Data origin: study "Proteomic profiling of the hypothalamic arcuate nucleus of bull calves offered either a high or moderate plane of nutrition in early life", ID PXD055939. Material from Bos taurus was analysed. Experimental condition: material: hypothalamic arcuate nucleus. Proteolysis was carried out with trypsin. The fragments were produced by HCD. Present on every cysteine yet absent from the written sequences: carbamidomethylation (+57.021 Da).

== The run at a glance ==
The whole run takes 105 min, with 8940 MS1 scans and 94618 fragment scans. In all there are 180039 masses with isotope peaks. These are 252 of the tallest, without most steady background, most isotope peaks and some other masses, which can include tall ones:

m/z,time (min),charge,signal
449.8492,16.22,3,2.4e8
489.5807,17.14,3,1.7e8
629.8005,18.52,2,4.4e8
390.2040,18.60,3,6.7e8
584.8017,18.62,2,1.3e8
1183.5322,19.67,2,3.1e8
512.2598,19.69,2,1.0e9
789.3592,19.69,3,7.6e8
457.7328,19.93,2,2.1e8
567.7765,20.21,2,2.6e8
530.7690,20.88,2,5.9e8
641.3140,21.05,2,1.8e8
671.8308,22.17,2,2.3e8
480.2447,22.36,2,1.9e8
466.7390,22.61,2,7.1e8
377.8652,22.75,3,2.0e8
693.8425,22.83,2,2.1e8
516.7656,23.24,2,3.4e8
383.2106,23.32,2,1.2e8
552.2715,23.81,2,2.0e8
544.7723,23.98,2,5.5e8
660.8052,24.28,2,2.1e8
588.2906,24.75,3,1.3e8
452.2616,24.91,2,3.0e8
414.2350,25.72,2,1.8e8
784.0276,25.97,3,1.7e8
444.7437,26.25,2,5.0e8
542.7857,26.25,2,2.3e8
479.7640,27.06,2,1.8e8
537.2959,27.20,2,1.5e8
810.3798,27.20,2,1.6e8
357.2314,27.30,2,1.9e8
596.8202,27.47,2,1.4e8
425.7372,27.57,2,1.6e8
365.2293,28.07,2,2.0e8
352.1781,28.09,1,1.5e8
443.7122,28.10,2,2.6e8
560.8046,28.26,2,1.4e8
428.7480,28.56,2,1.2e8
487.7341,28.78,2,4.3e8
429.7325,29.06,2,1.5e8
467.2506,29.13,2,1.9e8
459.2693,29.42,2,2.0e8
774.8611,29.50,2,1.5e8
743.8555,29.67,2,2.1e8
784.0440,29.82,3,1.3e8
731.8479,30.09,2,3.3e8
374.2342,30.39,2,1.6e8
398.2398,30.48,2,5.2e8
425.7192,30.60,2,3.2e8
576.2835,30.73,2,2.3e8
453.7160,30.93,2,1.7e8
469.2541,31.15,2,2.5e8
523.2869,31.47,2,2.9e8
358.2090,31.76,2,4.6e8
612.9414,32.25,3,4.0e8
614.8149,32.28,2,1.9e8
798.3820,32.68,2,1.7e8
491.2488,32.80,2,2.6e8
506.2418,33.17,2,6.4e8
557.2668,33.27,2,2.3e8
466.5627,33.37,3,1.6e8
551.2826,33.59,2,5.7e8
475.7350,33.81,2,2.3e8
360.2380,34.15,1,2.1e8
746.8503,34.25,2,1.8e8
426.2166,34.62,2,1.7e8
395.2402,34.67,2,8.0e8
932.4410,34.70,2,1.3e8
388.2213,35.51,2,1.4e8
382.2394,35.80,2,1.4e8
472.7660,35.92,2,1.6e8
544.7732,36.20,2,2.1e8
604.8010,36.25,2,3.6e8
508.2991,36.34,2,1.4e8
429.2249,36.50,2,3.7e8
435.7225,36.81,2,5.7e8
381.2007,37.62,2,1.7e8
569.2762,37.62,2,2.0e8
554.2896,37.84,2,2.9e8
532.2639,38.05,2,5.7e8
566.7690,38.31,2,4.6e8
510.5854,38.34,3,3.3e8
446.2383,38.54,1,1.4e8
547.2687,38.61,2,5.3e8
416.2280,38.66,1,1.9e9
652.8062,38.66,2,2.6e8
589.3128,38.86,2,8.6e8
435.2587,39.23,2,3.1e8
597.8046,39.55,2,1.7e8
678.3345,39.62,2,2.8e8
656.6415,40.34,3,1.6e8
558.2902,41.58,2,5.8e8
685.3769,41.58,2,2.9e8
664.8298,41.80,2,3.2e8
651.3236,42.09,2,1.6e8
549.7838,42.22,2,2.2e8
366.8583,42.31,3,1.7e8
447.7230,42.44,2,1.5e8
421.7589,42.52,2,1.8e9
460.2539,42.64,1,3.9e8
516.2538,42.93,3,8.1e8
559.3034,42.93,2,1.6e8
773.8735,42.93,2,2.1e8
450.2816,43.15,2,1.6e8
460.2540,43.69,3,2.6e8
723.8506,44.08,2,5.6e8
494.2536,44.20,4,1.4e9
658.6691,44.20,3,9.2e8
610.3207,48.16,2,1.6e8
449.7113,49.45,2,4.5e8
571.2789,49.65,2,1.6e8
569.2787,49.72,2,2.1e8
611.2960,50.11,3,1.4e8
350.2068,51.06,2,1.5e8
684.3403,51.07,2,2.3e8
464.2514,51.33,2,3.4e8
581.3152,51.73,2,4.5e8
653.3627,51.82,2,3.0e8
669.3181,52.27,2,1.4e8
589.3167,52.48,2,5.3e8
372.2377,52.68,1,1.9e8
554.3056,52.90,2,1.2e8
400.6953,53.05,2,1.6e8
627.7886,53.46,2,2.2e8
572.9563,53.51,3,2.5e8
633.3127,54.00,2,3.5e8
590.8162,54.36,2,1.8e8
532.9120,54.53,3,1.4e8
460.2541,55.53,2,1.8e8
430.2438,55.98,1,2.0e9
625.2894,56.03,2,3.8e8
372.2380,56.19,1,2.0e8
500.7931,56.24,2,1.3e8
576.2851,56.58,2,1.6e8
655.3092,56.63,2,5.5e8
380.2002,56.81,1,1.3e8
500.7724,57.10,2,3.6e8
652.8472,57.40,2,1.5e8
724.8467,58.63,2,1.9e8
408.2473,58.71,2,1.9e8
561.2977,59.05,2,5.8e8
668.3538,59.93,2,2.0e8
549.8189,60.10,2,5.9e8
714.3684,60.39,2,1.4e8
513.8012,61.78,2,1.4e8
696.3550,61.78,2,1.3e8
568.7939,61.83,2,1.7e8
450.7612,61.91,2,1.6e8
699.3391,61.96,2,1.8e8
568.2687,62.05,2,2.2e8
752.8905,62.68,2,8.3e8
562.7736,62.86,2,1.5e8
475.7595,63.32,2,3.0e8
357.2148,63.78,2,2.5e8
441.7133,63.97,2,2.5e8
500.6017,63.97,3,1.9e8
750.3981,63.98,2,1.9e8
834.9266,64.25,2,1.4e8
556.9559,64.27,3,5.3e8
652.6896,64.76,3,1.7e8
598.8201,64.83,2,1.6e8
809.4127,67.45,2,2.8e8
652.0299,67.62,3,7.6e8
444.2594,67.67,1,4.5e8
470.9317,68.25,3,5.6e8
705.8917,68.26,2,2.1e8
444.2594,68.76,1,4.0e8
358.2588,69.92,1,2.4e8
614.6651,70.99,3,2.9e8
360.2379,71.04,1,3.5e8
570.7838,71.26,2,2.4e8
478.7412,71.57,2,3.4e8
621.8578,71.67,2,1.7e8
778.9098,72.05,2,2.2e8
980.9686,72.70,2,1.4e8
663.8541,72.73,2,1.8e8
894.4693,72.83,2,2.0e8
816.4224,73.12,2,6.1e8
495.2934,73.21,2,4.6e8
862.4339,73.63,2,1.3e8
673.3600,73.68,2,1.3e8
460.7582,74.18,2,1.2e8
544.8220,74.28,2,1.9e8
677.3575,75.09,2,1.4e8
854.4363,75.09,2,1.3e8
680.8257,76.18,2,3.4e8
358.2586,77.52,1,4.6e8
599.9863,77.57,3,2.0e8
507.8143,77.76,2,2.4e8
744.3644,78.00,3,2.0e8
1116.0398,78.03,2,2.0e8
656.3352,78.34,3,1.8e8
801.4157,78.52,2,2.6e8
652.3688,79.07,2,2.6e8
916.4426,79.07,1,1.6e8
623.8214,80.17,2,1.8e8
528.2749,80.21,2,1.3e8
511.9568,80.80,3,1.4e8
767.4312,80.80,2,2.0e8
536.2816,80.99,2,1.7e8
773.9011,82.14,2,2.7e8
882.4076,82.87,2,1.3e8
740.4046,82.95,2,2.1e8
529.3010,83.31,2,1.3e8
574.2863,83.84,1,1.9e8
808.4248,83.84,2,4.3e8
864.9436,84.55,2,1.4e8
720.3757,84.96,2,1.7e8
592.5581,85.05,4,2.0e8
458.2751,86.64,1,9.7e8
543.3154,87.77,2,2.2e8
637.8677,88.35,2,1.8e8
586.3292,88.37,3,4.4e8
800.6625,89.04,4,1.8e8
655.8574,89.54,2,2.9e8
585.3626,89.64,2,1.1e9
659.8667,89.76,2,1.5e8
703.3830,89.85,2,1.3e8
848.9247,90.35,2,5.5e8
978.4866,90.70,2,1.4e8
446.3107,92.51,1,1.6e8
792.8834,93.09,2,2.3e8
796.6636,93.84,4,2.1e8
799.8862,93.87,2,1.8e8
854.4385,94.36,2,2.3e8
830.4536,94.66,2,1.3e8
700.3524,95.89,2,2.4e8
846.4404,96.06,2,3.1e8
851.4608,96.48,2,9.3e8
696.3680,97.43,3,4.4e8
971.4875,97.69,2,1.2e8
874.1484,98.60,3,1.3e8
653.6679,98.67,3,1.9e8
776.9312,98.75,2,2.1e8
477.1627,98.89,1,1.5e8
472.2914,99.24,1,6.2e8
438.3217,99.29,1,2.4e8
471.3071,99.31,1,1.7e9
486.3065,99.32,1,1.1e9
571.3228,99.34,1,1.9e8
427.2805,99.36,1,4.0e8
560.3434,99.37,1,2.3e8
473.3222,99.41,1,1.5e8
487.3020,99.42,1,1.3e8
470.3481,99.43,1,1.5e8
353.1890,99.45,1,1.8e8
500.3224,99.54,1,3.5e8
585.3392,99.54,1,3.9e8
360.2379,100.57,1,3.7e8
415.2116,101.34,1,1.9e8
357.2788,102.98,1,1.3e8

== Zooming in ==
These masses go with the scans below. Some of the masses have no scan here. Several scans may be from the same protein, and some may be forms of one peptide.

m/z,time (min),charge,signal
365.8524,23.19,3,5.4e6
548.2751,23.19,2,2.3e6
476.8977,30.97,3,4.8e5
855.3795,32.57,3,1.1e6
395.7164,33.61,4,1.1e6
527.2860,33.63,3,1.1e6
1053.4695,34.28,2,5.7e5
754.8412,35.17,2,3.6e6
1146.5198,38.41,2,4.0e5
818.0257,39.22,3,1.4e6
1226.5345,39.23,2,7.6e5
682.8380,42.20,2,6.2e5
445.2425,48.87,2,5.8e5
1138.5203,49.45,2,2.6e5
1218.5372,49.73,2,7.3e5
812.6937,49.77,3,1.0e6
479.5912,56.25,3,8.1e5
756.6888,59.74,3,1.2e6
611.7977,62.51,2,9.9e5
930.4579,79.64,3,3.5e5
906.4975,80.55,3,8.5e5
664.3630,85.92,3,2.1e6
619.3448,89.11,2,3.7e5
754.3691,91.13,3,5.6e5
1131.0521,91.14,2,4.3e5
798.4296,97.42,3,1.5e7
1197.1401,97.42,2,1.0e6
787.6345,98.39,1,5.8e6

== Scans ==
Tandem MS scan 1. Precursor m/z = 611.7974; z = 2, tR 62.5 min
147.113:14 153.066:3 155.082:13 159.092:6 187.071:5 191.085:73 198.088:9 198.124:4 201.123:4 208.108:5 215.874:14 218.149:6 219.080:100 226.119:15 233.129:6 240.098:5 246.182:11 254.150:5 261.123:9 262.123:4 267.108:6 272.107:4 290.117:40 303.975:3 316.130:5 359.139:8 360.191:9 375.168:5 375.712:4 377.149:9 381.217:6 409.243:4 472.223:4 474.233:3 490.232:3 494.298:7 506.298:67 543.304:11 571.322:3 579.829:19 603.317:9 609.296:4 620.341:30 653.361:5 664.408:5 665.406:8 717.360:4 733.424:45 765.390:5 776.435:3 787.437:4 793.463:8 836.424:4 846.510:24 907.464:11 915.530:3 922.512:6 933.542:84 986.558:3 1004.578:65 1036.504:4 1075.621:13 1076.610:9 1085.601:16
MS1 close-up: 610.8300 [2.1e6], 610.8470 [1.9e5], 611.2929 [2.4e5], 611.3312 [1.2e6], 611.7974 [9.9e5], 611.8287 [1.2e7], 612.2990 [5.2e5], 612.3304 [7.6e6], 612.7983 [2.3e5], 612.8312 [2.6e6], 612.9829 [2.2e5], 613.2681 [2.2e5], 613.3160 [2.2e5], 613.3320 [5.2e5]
Assigned peaks: [(609.296, "y5"), (765.390, "y7"), (836.424, "y8"), (907.464, "y9"), (1036.504, "y10"), (316.130, "b2"), (159.092, "imm W")]
Possible peptides: {"WEAAGVAESFR": 0.90}
Likely interfering peptide: M[+15.9949]AASLLNPYVK, 2+, precursor 611.83. Ions: y1 147.113, b2 219.080, y2 246.182, b3 290.117, b4 377.149, y3 409.243, b5 490.232, y4 506.298, b6 603.317, y5 620.341, b7 717.360, y6 733.424, y7 846.510, y8 933.542, y9 1004.578, y10 1075.621

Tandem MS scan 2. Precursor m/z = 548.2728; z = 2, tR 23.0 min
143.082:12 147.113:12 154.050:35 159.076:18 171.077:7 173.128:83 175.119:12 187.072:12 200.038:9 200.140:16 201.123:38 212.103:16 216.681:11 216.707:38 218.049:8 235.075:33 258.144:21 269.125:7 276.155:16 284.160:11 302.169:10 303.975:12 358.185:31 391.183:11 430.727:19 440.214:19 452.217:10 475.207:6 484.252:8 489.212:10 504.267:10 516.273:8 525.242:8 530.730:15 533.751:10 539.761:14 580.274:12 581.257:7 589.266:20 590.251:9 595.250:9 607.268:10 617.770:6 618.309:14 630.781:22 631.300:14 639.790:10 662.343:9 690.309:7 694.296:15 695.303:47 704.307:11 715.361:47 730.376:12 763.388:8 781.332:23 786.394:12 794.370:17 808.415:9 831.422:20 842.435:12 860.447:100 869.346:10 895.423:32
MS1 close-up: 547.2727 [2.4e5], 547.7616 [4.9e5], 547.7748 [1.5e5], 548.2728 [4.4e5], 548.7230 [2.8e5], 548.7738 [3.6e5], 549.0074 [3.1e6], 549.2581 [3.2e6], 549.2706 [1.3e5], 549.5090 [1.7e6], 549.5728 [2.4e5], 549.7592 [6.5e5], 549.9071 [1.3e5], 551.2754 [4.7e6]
Assigned peaks: [(147.113, "y1"), (452.217, "y4"), (580.274, "y5"), (695.303, "y6"), (794.370, "y7"), (895.423, "y8"), (201.123, "b2"), (302.169, "b3"), (516.273, "b5"), (631.300, "y6-CH4SO"), (730.376, "y7-CH4SO"), (831.422, "y8-CH4SO"), (284.160, "b3-H2O"), (173.128, "a2"), (539.761, "parent-NH3^2+")]
Possible peptides: {"SLTVDQGTM[+15.9949]K": 0.99}
Likely interfering peptide: VTHETSAHEGQTEAPNIDEK, 4+, precursor 549.01. Ions: y2 276.155, y3 391.183, y4 504.267, y5 618.309, y6 715.361, y7 786.394

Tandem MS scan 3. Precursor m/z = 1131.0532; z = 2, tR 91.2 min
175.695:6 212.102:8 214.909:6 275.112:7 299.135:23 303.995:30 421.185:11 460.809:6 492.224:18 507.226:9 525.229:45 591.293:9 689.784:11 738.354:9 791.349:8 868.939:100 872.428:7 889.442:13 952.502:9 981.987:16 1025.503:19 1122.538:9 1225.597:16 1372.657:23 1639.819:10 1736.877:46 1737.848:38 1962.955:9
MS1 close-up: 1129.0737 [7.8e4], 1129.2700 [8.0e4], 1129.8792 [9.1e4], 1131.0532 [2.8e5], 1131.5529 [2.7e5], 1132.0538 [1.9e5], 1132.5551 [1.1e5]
Assigned peaks: [(421.185, "y4"), (492.224, "y5"), (591.293, "y6"), (738.354, "y7"), (952.502, "y9"), (1225.597, "y12"), (1372.657, "y13"), (1639.819, "y16"), (1736.877, "y17"), (868.939, "y17^2+"), (1962.955, "y19"), (981.987, "y19^2+"), (1025.503, "y20^2+"), (212.102, "b2"), (299.135, "b3"), (525.229, "b5"), (889.442, "b9"), (1122.538, "parent-NH3^2+")]
Possible peptides: {"PNSPEPPAVFTGDTLFVAGCGK": 0.99}

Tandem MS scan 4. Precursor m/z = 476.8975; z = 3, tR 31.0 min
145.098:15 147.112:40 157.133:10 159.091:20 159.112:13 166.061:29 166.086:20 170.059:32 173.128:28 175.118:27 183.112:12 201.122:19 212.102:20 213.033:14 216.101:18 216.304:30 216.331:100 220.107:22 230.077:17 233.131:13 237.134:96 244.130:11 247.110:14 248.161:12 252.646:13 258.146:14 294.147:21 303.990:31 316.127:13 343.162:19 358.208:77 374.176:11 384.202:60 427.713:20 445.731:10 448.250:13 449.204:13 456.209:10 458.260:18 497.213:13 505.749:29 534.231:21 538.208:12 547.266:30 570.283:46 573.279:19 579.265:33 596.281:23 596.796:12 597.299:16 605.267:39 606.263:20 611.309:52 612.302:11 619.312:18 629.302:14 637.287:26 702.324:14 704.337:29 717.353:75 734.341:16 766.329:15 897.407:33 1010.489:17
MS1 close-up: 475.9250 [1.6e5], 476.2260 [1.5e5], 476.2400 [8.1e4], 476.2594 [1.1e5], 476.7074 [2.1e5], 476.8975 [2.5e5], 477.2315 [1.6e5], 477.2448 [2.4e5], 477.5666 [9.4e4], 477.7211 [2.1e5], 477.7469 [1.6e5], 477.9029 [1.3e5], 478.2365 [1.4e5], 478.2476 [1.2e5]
Assigned peaks: [(175.118, "y1"), (252.646, "y4^2+"), (619.312, "y5"), (734.341, "y6"), (897.407, "y7"), (449.204, "y7^2+"), (1010.489, "y8"), (505.749, "y8^2+"), (579.265, "y9^2+"), (244.130, "y4-NH3^2+"), (547.266, "y9-CH4SO^2+"), (145.098, "a2")]
Possible peptides: {"ATVM[+15.9949]LYDDSNKR": 0.90}

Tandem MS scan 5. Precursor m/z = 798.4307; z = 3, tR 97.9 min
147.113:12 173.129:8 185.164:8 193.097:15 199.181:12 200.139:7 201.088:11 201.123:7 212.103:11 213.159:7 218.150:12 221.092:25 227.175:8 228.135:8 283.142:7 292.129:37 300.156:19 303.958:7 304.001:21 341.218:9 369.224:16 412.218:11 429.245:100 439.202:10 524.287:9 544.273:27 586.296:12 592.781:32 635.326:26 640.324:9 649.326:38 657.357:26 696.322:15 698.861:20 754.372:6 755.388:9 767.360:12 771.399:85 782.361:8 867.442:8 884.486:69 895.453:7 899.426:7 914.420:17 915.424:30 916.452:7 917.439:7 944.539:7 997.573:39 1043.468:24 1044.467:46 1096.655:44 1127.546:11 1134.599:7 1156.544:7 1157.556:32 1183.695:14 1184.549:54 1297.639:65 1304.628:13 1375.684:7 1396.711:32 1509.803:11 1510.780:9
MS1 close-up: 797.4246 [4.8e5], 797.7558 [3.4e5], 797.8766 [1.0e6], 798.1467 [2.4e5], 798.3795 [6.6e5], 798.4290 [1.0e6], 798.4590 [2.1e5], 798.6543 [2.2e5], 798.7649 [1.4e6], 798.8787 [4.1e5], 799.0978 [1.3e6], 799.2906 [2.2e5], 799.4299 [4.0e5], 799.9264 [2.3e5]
Assigned peaks: [(147.113, "y1"), (218.150, "y2"), (429.245, "y4"), (544.273, "y5"), (657.357, "y6"), (771.399, "y7"), (884.486, "y8"), (997.573, "y9"), (586.296, "b5"), (899.426, "b8"), (1127.546, "b10"), (1184.549, "b11"), (592.781, "b11^2+"), (1297.639, "b12"), (649.326, "b12^2+"), (1396.711, "b13"), (698.861, "b13^2+"), (1509.803, "b14"), (200.139, "y2-H2O"), (201.123, "y2-NH3"), (412.218, "y4-NH3"), (640.324, "y6-NH3"), (754.372, "y7-NH3"), (185.164, "internal LV-CO"), (199.181, "internal LI-CO"), (212.103, "internal PN"), (213.159, "internal LV"), (227.175, "internal LI"), (228.135, "internal IN"), (283.142, "internal PNA"), (300.156, "internal EGL"), (341.218, "internal LIN")]
Possible peptides: {"YALTHPDTVEGLVLINIDPNAK": 0.99}
Likely interfering peptide: GYAFIEFASFEDAK, 2+, precursor 797.87. Ions: b2 221.092, b3 292.129, y6 696.322, y7 767.360, y8 914.420, y9 1043.468

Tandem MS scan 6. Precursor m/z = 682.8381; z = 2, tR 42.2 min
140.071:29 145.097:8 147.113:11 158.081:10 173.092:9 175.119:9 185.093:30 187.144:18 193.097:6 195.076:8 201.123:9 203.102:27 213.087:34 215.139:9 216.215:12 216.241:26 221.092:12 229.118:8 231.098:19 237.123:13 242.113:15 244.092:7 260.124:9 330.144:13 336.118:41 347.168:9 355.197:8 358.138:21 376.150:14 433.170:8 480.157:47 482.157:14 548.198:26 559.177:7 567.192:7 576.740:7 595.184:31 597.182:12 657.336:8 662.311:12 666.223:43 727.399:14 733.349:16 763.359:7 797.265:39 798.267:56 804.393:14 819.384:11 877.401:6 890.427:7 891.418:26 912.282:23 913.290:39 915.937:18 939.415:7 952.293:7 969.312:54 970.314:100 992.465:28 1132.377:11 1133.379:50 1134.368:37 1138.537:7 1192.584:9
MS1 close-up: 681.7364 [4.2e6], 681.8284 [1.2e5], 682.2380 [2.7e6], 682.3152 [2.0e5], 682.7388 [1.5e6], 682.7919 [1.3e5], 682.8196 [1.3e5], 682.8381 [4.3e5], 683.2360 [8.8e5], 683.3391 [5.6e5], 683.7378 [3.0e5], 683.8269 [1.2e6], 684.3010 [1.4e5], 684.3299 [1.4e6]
Assigned peaks: [(175.119, "y1"), (347.168, "y3"), (662.311, "y6"), (733.349, "y7"), (804.393, "y8"), (891.418, "y9"), (992.465, "y10"), (1192.584, "y12"), (173.092, "b2"), (260.124, "b3"), (330.144, "y3-NH3"), (242.113, "b3-H2O"), (355.197, "b4-H2O"), (145.097, "a2")]
Possible peptides: {"TASLTSAASIDGN[+0.9840]R": 0.85}

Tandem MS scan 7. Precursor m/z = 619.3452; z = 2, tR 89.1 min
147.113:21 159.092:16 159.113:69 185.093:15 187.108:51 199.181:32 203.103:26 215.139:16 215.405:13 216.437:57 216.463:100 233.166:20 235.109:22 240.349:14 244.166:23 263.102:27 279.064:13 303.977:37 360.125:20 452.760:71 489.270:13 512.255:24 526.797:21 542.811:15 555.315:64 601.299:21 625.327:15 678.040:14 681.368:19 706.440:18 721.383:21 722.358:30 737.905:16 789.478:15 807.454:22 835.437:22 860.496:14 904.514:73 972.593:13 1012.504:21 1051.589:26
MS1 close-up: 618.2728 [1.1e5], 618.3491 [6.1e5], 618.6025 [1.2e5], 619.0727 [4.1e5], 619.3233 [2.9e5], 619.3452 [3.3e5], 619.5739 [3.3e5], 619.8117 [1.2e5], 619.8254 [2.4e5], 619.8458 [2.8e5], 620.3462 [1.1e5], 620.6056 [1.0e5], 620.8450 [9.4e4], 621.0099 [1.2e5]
Assigned peaks: [(147.113, "y1"), (244.166, "y2"), (807.454, "y7"), (904.514, "y8"), (452.760, "y8^2+"), (1051.589, "y9"), (187.108, "b2"), (159.113, "a2")]
Possible peptides: {"SVFPYSISLPK": 0.99}

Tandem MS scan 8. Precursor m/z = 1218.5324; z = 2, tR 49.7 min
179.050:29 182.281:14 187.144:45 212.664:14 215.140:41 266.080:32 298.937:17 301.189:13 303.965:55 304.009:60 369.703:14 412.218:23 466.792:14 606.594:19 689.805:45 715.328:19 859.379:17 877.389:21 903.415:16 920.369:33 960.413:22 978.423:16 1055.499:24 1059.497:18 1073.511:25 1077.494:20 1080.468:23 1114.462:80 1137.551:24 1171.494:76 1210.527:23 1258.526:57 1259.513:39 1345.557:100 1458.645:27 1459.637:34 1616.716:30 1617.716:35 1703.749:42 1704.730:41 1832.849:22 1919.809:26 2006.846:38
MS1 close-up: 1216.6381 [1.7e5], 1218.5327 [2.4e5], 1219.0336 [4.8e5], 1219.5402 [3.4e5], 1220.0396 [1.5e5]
Assigned peaks: [(179.050, "y1"), (266.080, "y2"), (920.369, "y8"), (1114.462, "y10"), (1171.494, "y11"), (1258.526, "y12"), (1345.557, "y13"), (1458.645, "y14"), (1616.716, "y16"), (1703.749, "y17"), (1919.809, "y19"), (960.413, "y19^2+"), (2006.846, "y20"), (215.140, "b2"), (877.389, "b9"), (978.423, "b10"), (412.218, "b4-H2O"), (715.328, "b7-H2O"), (859.379, "b9-H2O"), (1073.511, "b11-H2O"), (1077.494, "b22-NH3^2+"), (187.144, "a2"), (1459.637, "y14 iso1"), (1617.716, "y16 iso1")]
Possible peptides: {"TLSQSSESGTLSSGPPGHTMEVSC": 0.99}

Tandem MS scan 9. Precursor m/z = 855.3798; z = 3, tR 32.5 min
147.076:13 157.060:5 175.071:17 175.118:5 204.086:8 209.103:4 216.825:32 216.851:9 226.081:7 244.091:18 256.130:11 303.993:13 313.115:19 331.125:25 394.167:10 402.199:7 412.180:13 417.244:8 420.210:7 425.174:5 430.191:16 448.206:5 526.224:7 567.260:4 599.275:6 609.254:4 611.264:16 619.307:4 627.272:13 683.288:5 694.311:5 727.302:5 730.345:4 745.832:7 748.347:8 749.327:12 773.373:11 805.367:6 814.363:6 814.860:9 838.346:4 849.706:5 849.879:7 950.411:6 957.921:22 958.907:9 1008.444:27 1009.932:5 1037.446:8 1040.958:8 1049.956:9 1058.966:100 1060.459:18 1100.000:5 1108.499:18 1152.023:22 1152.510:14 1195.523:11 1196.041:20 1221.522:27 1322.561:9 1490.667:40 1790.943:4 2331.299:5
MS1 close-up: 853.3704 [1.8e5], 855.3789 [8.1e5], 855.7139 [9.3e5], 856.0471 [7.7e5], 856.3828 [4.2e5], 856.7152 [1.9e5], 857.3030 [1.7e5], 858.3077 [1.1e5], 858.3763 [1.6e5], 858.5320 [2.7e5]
Assigned peaks: [(175.118, "y1"), (417.244, "y3"), (619.307, "y5"), (748.347, "y6"), (950.411, "y8"), (1037.446, "y9"), (1221.522, "y11"), (611.264, "y11^2+"), (1322.561, "y12"), (1490.667, "y14"), (745.832, "y14^2+"), (814.363, "y15^2+"), (849.879, "y16^2+"), (957.921, "y18^2+"), (1008.444, "y19^2+"), (1058.966, "y20^2+"), (1108.499, "y21^2+"), (1152.023, "y22^2+"), (175.071, "b2"), (448.206, "b5"), (1195.523, "b24^2+"), (730.345, "y6-H2O"), (805.367, "y15-H2O^2+"), (1049.956, "y20-H2O^2+"), (1100.000, "y21-NH3^2+"), (157.060, "b2-H2O"), (244.091, "b3-H2O"), (331.125, "b4-H2O"), (430.191, "b5-H2O"), (147.076, "a2"), (420.210, "a5"), (849.706, "parent-NH3^3+"), (209.103, "internal AH"), (814.860, "y15^2+ iso1")]
Possible peptides: {"SSSSVTTSEAHPATPSSSDESDLER": 0.99}

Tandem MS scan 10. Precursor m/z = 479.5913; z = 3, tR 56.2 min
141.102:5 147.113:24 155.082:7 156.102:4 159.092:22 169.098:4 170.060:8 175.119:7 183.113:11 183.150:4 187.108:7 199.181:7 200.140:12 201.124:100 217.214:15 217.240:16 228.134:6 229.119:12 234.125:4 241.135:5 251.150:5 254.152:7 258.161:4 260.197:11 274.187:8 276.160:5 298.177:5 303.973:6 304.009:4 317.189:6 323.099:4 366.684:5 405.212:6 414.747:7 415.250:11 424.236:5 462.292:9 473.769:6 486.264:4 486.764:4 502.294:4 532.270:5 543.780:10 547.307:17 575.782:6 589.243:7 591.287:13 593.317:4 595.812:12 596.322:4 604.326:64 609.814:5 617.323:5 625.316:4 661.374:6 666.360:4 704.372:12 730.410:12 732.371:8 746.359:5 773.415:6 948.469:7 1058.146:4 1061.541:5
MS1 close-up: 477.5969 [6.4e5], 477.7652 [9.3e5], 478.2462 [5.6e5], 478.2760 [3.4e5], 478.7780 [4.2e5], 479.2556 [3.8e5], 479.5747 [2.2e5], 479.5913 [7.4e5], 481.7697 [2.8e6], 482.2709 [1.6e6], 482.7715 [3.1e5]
Assigned peaks: [(147.113, "y1"), (260.197, "y2"), (462.292, "y4"), (424.236, "y8^2+"), (473.769, "y9^2+"), (547.307, "y10^2+"), (604.326, "y11^2+"), (229.119, "b2"), (595.812, "y11-NH3^2+"), (201.124, "a2"), (200.140, "internal LN-CO"), (228.134, "internal LN")]
Possible peptides: {"DLNFVRGGDTTLK at M+1": 0.99}

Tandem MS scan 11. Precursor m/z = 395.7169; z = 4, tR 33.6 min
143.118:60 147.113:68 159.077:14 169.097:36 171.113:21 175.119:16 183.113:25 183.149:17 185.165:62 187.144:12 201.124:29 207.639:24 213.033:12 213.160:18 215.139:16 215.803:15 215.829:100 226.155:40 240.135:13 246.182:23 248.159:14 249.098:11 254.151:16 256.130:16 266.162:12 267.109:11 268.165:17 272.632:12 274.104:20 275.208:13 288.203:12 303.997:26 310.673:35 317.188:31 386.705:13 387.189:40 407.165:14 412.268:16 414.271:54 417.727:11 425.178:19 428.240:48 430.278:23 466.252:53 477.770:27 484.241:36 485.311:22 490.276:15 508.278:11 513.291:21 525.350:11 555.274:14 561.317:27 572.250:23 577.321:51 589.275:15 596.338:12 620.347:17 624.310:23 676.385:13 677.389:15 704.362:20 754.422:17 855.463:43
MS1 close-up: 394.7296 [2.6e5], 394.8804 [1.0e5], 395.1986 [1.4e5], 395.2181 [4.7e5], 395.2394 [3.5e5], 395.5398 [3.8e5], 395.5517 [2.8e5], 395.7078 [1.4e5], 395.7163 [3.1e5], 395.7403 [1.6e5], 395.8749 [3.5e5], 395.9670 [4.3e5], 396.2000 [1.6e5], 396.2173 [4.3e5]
Assigned peaks: [(147.113, "y1"), (275.208, "y2"), (412.268, "y3"), (525.350, "y4"), (754.422, "y6"), (855.463, "y7"), (428.240, "y7^2+"), (477.770, "y8^2+"), (513.291, "y9^2+"), (215.139, "b2"), (387.189, "b4"), (484.241, "b5"), (555.274, "b6"), (254.151, "b3-H2O"), (187.144, "a2"), (240.135, "internal PAA"), (274.104, "internal TGD")]
Possible peptides: {"LTGDPAAVTNDIHKK": 0.99}

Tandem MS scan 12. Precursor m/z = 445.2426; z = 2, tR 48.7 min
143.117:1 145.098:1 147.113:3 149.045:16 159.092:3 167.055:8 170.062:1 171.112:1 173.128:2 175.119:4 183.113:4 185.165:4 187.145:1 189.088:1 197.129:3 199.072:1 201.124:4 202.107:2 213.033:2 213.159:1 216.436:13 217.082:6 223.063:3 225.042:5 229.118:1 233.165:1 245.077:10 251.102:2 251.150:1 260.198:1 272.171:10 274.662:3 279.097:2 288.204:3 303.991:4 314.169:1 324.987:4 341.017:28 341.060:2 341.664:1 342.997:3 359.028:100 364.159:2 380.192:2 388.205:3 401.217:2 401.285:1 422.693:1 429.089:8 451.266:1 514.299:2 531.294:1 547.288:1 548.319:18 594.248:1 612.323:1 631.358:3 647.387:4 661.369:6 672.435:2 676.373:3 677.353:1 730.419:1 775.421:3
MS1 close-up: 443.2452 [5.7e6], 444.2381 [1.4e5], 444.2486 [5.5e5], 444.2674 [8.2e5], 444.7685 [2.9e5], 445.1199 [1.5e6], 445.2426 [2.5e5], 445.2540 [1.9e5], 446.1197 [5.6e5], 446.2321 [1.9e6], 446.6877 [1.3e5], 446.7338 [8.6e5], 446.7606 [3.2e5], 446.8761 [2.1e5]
Assigned peaks: [(175.119, "y1"), (272.171, "y2"), (401.217, "y3"), (514.299, "y4"), (661.369, "y5"), (229.118, "b2"), (201.124, "a2")]
Possible peptides: {"EVFLEPR": 0.90}

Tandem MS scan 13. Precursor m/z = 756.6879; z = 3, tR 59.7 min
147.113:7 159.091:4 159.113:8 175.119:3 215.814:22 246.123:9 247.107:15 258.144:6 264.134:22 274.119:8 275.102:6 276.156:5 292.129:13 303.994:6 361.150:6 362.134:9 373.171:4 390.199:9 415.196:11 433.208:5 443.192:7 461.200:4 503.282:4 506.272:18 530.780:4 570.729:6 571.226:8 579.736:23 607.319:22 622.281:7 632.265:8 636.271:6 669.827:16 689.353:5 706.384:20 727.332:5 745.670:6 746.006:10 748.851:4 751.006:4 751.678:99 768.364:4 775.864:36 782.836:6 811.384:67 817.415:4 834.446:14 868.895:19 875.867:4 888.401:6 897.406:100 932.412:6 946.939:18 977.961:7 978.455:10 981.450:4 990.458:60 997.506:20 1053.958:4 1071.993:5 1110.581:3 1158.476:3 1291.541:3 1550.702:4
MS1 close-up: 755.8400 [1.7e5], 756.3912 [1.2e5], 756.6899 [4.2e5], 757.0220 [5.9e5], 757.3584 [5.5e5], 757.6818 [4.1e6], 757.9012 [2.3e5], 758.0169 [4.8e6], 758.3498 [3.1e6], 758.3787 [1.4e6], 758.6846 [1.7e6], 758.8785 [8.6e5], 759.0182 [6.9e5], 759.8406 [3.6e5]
Assigned peaks: [(175.119, "y1"), (506.272, "y4"), (607.319, "y5"), (706.384, "y6"), (834.446, "y7"), (997.506, "y8"), (1110.581, "y9"), (1158.476, "b10"), (579.736, "b10^2+"), (636.271, "b11^2+"), (689.353, "y6-NH3"), (817.415, "y7-NH3"), (570.729, "b10-H2O^2+"), (571.226, "b10-NH3^2+"), (751.006, "parent-NH3^3+")]
Possible peptides: {"CPNSYVHANDIYQVTPAYR": 0.90}

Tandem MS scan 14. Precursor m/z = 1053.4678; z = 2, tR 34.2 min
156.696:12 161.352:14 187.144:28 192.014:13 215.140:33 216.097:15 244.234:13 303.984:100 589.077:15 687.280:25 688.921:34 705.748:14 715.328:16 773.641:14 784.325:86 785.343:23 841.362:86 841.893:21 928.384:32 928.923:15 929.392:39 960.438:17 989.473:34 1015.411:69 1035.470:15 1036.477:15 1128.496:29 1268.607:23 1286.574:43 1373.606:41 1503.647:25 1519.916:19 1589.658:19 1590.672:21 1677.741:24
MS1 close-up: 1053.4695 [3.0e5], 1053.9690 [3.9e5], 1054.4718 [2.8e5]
Relative to scan 8, the neutral mass is about 330.13 Da lighter. Recurring here: scan 8's b2. Moved by the same mass: that scan's y10 to 784.325 (y7 here), y11 to 841.362 (y8 here), y12 to 928.384 (y9 here), y13 to 1015.411 (y10 here), y14 to 1128.496 (y11 here).
Assigned peaks: [(687.280, "y6"), (784.325, "y7"), (841.362, "y8"), (928.384, "y9"), (1015.411, "y10"), (1128.496, "y11"), (1286.574, "y13"), (1373.606, "y14"), (1589.658, "y16"), (215.140, "b2"), (715.328, "b7-H2O"), (960.438, "b10-H2O"), (187.144, "a2"), (216.097, "internal SQ"), (1590.672, "y16 iso1")]
Possible peptides: {"TLSQSSESGTLSSGPP[+15.9949]GHTME": 0.75, "TLSQSSESGTLSSGPPGHTM[+15.9949]E": 0.20}

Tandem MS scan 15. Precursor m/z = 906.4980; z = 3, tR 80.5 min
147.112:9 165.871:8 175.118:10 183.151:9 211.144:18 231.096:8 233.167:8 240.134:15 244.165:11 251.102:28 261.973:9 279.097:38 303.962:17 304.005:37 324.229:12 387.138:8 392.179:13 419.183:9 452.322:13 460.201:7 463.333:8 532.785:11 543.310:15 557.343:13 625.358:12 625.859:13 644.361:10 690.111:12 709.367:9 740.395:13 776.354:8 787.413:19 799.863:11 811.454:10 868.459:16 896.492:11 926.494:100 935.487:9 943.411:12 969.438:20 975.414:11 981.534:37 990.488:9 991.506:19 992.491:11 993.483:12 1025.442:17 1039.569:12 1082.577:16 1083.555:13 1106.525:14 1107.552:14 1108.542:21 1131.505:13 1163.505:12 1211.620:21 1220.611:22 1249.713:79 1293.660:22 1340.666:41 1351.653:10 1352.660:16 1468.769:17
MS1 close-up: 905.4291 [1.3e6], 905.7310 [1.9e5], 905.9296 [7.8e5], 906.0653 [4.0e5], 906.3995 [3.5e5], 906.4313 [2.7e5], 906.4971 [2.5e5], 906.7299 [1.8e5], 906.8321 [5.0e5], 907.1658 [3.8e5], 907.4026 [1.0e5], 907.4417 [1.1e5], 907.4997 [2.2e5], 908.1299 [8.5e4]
Assigned peaks: [(147.112, "y1"), (543.310, "y5"), (644.361, "y6"), (926.494, "y9"), (1039.569, "y10"), (1249.713, "y12"), (625.358, "y12^2+"), (740.395, "b6"), (868.459, "b7"), (981.534, "b8"), (1082.577, "b9"), (1211.620, "b10"), (1340.666, "b11"), (1468.769, "b12"), (896.492, "b15^2+"), (532.785, "b9-H2O^2+"), (324.229, "internal PLL"), (452.322, "internal KPLL"), (625.859, "y12^2+ iso1")]
Possible peptides: {"[+42.0106]-AELREVQITEEKPLLPGQTPEVAK": 0.99}

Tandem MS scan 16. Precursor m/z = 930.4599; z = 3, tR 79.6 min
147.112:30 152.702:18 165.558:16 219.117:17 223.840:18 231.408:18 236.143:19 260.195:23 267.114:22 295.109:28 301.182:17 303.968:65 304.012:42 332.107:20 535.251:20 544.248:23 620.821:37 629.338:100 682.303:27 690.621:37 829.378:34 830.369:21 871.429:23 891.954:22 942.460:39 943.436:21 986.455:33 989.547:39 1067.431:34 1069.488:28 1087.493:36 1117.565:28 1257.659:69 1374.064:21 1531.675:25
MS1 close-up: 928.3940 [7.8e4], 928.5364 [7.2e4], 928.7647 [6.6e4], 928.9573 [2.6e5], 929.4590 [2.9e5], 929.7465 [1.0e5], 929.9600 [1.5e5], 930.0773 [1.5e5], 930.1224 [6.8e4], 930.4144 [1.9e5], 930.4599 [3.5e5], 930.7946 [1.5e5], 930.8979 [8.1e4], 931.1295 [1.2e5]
Assigned peaks: [(147.112, "y1"), (260.195, "y2"), (989.547, "y9"), (1257.659, "y12"), (629.338, "y12^2+"), (871.429, "b7"), (986.455, "b8"), (1087.493, "b9"), (544.248, "b9^2+"), (1531.675, "b13"), (620.821, "y12-NH3^2+"), (1069.488, "b9-H2O"), (535.251, "b9-H2O^2+"), (332.107, "internal SED")]
Possible peptides: {"LEHYTNIDTISEDPGNTESGILELK at M+1": 0.90}

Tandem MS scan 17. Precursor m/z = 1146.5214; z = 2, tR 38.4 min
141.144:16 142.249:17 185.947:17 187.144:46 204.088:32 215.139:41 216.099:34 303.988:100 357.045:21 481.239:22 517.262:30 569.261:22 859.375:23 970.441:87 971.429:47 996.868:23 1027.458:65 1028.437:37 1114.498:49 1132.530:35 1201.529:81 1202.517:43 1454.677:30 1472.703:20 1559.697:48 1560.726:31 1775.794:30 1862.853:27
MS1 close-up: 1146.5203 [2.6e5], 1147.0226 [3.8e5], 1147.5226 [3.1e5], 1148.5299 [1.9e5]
Relative to scan 8, the neutral mass is about 144.02 Da lighter. The peaks in common include that scan's b2. Moved by the same mass: scan 8's y10 to 970.441 (y9 here), y11 to 1027.458 (y10 here), y12 to 1114.498 (y11 here), y13 to 1201.529 (y12 here), y16 to 1472.703 (y15 here).
Assigned peaks: [(970.441, "y9"), (1027.458, "y10"), (1114.498, "y11"), (1201.529, "y12"), (1472.703, "y15"), (1559.697, "y16"), (1775.794, "y18"), (1862.853, "y19"), (215.139, "b2"), (517.262, "b5"), (1454.677, "y15-H2O"), (859.375, "b9-H2O"), (971.429, "b20-NH3^2+"), (187.144, "a2"), (216.099, "internal SQ")]
Possible peptides: {"TLSQSSESGTLSSGPP[+15.9949]GHTMEVS": 0.60, "TLSQSSESGTLSSGPPGHTM[+15.9949]EVS": 0.25}

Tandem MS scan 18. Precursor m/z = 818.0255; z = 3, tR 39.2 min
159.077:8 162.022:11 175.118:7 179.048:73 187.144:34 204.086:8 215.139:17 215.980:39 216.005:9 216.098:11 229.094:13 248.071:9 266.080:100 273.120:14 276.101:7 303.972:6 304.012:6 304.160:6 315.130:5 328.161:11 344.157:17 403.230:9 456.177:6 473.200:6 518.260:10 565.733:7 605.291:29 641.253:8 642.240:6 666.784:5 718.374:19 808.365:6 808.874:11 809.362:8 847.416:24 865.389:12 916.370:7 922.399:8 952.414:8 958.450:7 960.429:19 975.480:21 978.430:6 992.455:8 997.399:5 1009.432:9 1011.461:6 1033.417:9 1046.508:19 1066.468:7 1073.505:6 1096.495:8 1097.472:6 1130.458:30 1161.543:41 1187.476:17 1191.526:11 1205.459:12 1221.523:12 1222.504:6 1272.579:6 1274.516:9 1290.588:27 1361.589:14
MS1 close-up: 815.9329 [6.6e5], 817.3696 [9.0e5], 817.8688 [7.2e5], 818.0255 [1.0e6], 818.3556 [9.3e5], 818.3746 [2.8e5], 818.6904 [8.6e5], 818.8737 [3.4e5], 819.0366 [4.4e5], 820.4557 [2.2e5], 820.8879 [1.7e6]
Compared with scan 8, the neutral mass is about 16.00 Da heavier. Recurring here: scan 8's b2, b10, y1 and y2. Shifted by that mass: scan 8's y10 to 1130.458, y11 to 1187.476, y12 to 1274.516.
Assigned peaks: [(179.048, "y1"), (266.080, "y2"), (1033.417, "y9"), (1130.458, "y10"), (565.733, "y10^2+"), (1187.476, "y11"), (1274.516, "y12"), (215.139, "b2"), (978.430, "b10"), (248.071, "y2-H2O"), (1066.468, "y10-CH4SO"), (960.429, "b10-H2O"), (1073.505, "b11-H2O"), (187.144, "a2"), (216.098, "internal SQ")]
Possible peptides: {"TLSQSSESGTLSSGPPGHTM[+15.9949]EVSC": 0.90}
Likely interfering peptide: SANAEDAQELSDVER, 2+, precursor 817.37. Ions: b2 159.077, y1 175.118, b3 273.120, y2 304.160, b4 344.157, y3 403.230, b5 473.200, y4 518.260, y5 605.291, y6 718.374, y7 847.416, b9 916.370, y8 975.480, y9 1046.508, y10 1161.543, y11 1290.588

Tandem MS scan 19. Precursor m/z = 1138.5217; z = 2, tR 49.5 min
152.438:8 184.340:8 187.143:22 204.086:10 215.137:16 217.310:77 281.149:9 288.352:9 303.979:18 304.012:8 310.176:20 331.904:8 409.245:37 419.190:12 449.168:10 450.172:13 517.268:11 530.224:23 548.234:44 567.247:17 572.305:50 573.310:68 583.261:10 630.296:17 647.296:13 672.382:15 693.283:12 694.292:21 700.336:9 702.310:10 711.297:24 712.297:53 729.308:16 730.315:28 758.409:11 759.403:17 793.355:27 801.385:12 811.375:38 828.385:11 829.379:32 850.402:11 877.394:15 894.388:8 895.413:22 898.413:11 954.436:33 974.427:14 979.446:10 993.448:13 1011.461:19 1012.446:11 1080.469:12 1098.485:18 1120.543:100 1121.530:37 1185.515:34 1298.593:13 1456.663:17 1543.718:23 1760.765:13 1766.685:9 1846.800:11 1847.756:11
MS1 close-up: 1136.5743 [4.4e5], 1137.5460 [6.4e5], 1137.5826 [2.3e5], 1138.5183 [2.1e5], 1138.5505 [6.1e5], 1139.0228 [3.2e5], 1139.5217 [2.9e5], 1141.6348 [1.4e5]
Relative to scan 8, this peptide measures about 160.02 Da lighter. Shared peaks include scan 8's b2 and b9. Shifted by that mass: scan 8's y10 to 954.436 (y9 here), y11 to 1011.461 (y10 here), y12 to 1098.485 (y11 here), y13 to 1185.515 (y12 here), y17 to 1543.718 (y16 here).
Assigned peaks: [(954.436, "y9"), (1011.461, "y10"), (1098.485, "y11"), (1185.515, "y12"), (1298.593, "y13"), (700.336, "y14^2+"), (1456.663, "y15"), (1543.718, "y16"), (1846.800, "y19"), (215.137, "b2"), (517.268, "b5"), (877.394, "b9"), (548.234, "y5-H2O"), (993.448, "y10-H2O"), (1080.469, "y11-H2O"), (187.143, "a2")]
Possible peptides: {"TLSQSSESGTLSSGPPGHTMEVS": 0.99}

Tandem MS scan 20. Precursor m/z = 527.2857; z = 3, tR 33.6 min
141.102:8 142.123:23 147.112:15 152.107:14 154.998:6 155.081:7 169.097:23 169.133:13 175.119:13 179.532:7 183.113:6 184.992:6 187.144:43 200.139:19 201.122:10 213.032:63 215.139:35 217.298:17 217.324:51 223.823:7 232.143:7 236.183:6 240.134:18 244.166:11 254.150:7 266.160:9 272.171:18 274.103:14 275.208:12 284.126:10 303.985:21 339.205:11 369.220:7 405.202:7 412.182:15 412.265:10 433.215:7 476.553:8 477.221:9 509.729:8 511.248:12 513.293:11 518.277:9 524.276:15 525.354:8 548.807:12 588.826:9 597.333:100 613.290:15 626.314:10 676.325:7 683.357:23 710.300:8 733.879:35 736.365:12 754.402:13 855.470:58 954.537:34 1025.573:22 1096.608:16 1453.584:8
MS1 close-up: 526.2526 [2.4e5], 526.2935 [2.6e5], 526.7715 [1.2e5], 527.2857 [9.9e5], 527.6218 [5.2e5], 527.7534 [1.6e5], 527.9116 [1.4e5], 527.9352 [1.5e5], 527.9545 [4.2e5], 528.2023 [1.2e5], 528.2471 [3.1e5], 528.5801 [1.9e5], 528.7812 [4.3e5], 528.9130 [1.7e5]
The same neutral mass as scan 11, in a different charge state and at about the same time. Shared peaks include that scan's b2, y1, y2, y3, y4, y7 and y9^2+.
Assigned peaks: [(147.112, "y1"), (275.208, "y2"), (412.265, "y3"), (525.354, "y4"), (855.470, "y7"), (954.537, "y8"), (1025.573, "y9"), (513.293, "y9^2+"), (1096.608, "y10"), (548.807, "y10^2+"), (597.333, "y11^2+"), (683.357, "y13^2+"), (733.879, "y14^2+"), (215.139, "b2"), (626.314, "b7"), (588.826, "y11-NH3^2+"), (254.150, "b3-H2O"), (187.144, "a2"), (244.166, "a3"), (141.102, "internal PA-CO"), (169.097, "internal PA"), (183.113, "internal VT-H2O"), (201.122, "internal VT"), (240.134, "internal PAA"), (266.160, "internal HK"), (274.103, "internal TGD"), (284.126, "internal DPA"), (339.205, "internal PAAV")]
Possible peptides: {"LTGDPAAVTNDIHKK": 0.99}

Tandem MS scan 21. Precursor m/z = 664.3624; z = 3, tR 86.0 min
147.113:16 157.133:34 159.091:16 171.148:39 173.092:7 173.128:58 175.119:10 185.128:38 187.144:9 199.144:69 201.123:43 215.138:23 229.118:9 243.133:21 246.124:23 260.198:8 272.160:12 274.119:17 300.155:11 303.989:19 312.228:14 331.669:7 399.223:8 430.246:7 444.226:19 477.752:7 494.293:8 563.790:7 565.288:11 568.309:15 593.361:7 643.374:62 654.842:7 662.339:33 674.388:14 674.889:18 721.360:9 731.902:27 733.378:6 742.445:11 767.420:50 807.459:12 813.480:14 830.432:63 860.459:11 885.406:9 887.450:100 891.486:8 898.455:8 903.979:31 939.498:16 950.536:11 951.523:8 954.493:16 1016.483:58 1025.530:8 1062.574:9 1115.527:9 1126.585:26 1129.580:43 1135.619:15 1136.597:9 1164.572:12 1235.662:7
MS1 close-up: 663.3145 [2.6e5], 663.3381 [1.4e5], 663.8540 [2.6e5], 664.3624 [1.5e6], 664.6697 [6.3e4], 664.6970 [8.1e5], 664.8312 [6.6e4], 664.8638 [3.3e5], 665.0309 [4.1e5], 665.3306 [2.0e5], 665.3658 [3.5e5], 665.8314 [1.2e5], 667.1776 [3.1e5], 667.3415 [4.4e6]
Assigned peaks: [(147.113, "y1"), (173.128, "y3^2+"), (643.374, "y7"), (742.445, "y8"), (813.480, "y9"), (950.536, "y10"), (1135.619, "y12"), (568.309, "y12^2+"), (674.388, "y14^2+"), (731.902, "y15^2+"), (767.420, "y16^2+"), (860.459, "y17^2+"), (903.979, "y18^2+"), (939.498, "y19^2+"), (185.128, "b2"), (272.160, "b3"), (157.133, "a2"), (300.155, "internal ADL"), (399.223, "internal ADLV"), (159.091, "imm W"), (674.889, "y14^2+ iso1")]
Possible peptides: {"IASWADLVNAHAVPGSGVVK": 0.99}
Likely interfering peptide: TVTAM[+15.9949]DVVYALK, 2+, precursor 663.85. Ions: b2 201.123, y2 260.198, y4 494.293, y5 593.361, y7 807.459, y8 954.493, y9 1025.530, y10 1126.585

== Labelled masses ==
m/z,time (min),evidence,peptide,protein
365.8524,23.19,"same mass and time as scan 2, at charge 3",SLTVDQGTM[+15.9949]K,HAGH
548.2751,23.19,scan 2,SLTVDQGTM[+15.9949]K,HAGH
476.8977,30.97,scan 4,ATVM[+15.9949]LYDDSNKR,VASP
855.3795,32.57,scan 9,SSSSVTTSEAHPATPSSSDESDLER,VASP
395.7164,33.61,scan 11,LTGDPAAVTNDIHKK,DAG1
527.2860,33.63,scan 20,LTGDPAAVTNDIHKK,DAG1
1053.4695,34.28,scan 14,TLSQSSESGTLSSGPP[+15.9949]GHTME (site uncertain),NDRG2
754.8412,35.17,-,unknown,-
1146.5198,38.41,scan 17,TLSQSSESGTLSSGPP[+15.9949]GHTMEVS (site uncertain),NDRG2
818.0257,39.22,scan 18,TLSQSSESGTLSSGPPGHTM[+15.9949]EVSC,NDRG2
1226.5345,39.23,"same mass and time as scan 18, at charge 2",TLSQSSESGTLSSGPPGHTM[+15.9949]EVSC,NDRG2
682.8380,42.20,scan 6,TASLTSAASIDGN[+0.9840]R,NDRG2
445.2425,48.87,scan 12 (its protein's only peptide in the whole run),EVFLEPR,USP20 (rests on one peptide)
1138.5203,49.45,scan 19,TLSQSSESGTLSSGPPGHTMEVS,NDRG2
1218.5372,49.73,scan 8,TLSQSSESGTLSSGPPGHTMEVSC,NDRG2
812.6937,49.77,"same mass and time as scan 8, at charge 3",TLSQSSESGTLSSGPPGHTMEVSC,NDRG2
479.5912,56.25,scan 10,DLNFVRGGDTTLK at M+1,NDRG2
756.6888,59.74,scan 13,CPNSYVHANDIYQVTPAYR,TINAGL1
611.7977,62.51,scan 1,WEAAGVAESFR,MHC class I antigen (A0A7S6NJ43)
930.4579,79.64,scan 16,LEHYTNIDTISEDPGNTESGILELK at M+1,DYNC2H1
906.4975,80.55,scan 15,[+42.0106]-AELREVQITEEKPLLPGQTPEVAK,NDRG2
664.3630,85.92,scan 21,IASWADLVNAHAVPGSGVVK,UMPS
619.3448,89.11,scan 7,SVFPYSISLPK,DYNC2H1
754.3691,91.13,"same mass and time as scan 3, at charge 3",PNSPEPPAVFTGDTLFVAGCGK,HAGH
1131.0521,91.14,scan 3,PNSPEPPAVFTGDTLFVAGCGK,HAGH
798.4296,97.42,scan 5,YALTHPDTVEGLVLINIDPNAK,NDRG2
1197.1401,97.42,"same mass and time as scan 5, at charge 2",YALTHPDTVEGLVLINIDPNAK,NDRG2
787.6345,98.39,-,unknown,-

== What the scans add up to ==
- Scans 2 and 3: 2 peptides of Hydroxyacylglutathione hydrolase, mitochondrial (HAGH, Q3B7M2). These scans cover residues 41-50 and 170-191 of its 308 residues.
- Scans 4 and 9: 2 peptides of Vasodilator-stimulated phosphoprotein (VASP, Q2TA49). These scans cover residues 11-22 and 325-349 of its 383 residues.
- Scans 5, 6, 8, 10, 14, 15, 17, 18 and 19: 7 peptides of Protein NDRG2 (NDRG2, Q3ZBA8). These scans cover residues 2-25, 141-162, 228-240, 316-329 and 334-357 of its 357 residues.
- Scans 7 and 16: 2 peptides of Cytoplasmic dynein 2 heavy chain 1 (DYNC2H1, A0AAA9TWT4). These scans cover residues 1571-1595 and 3970-3980 of its 4314 residues.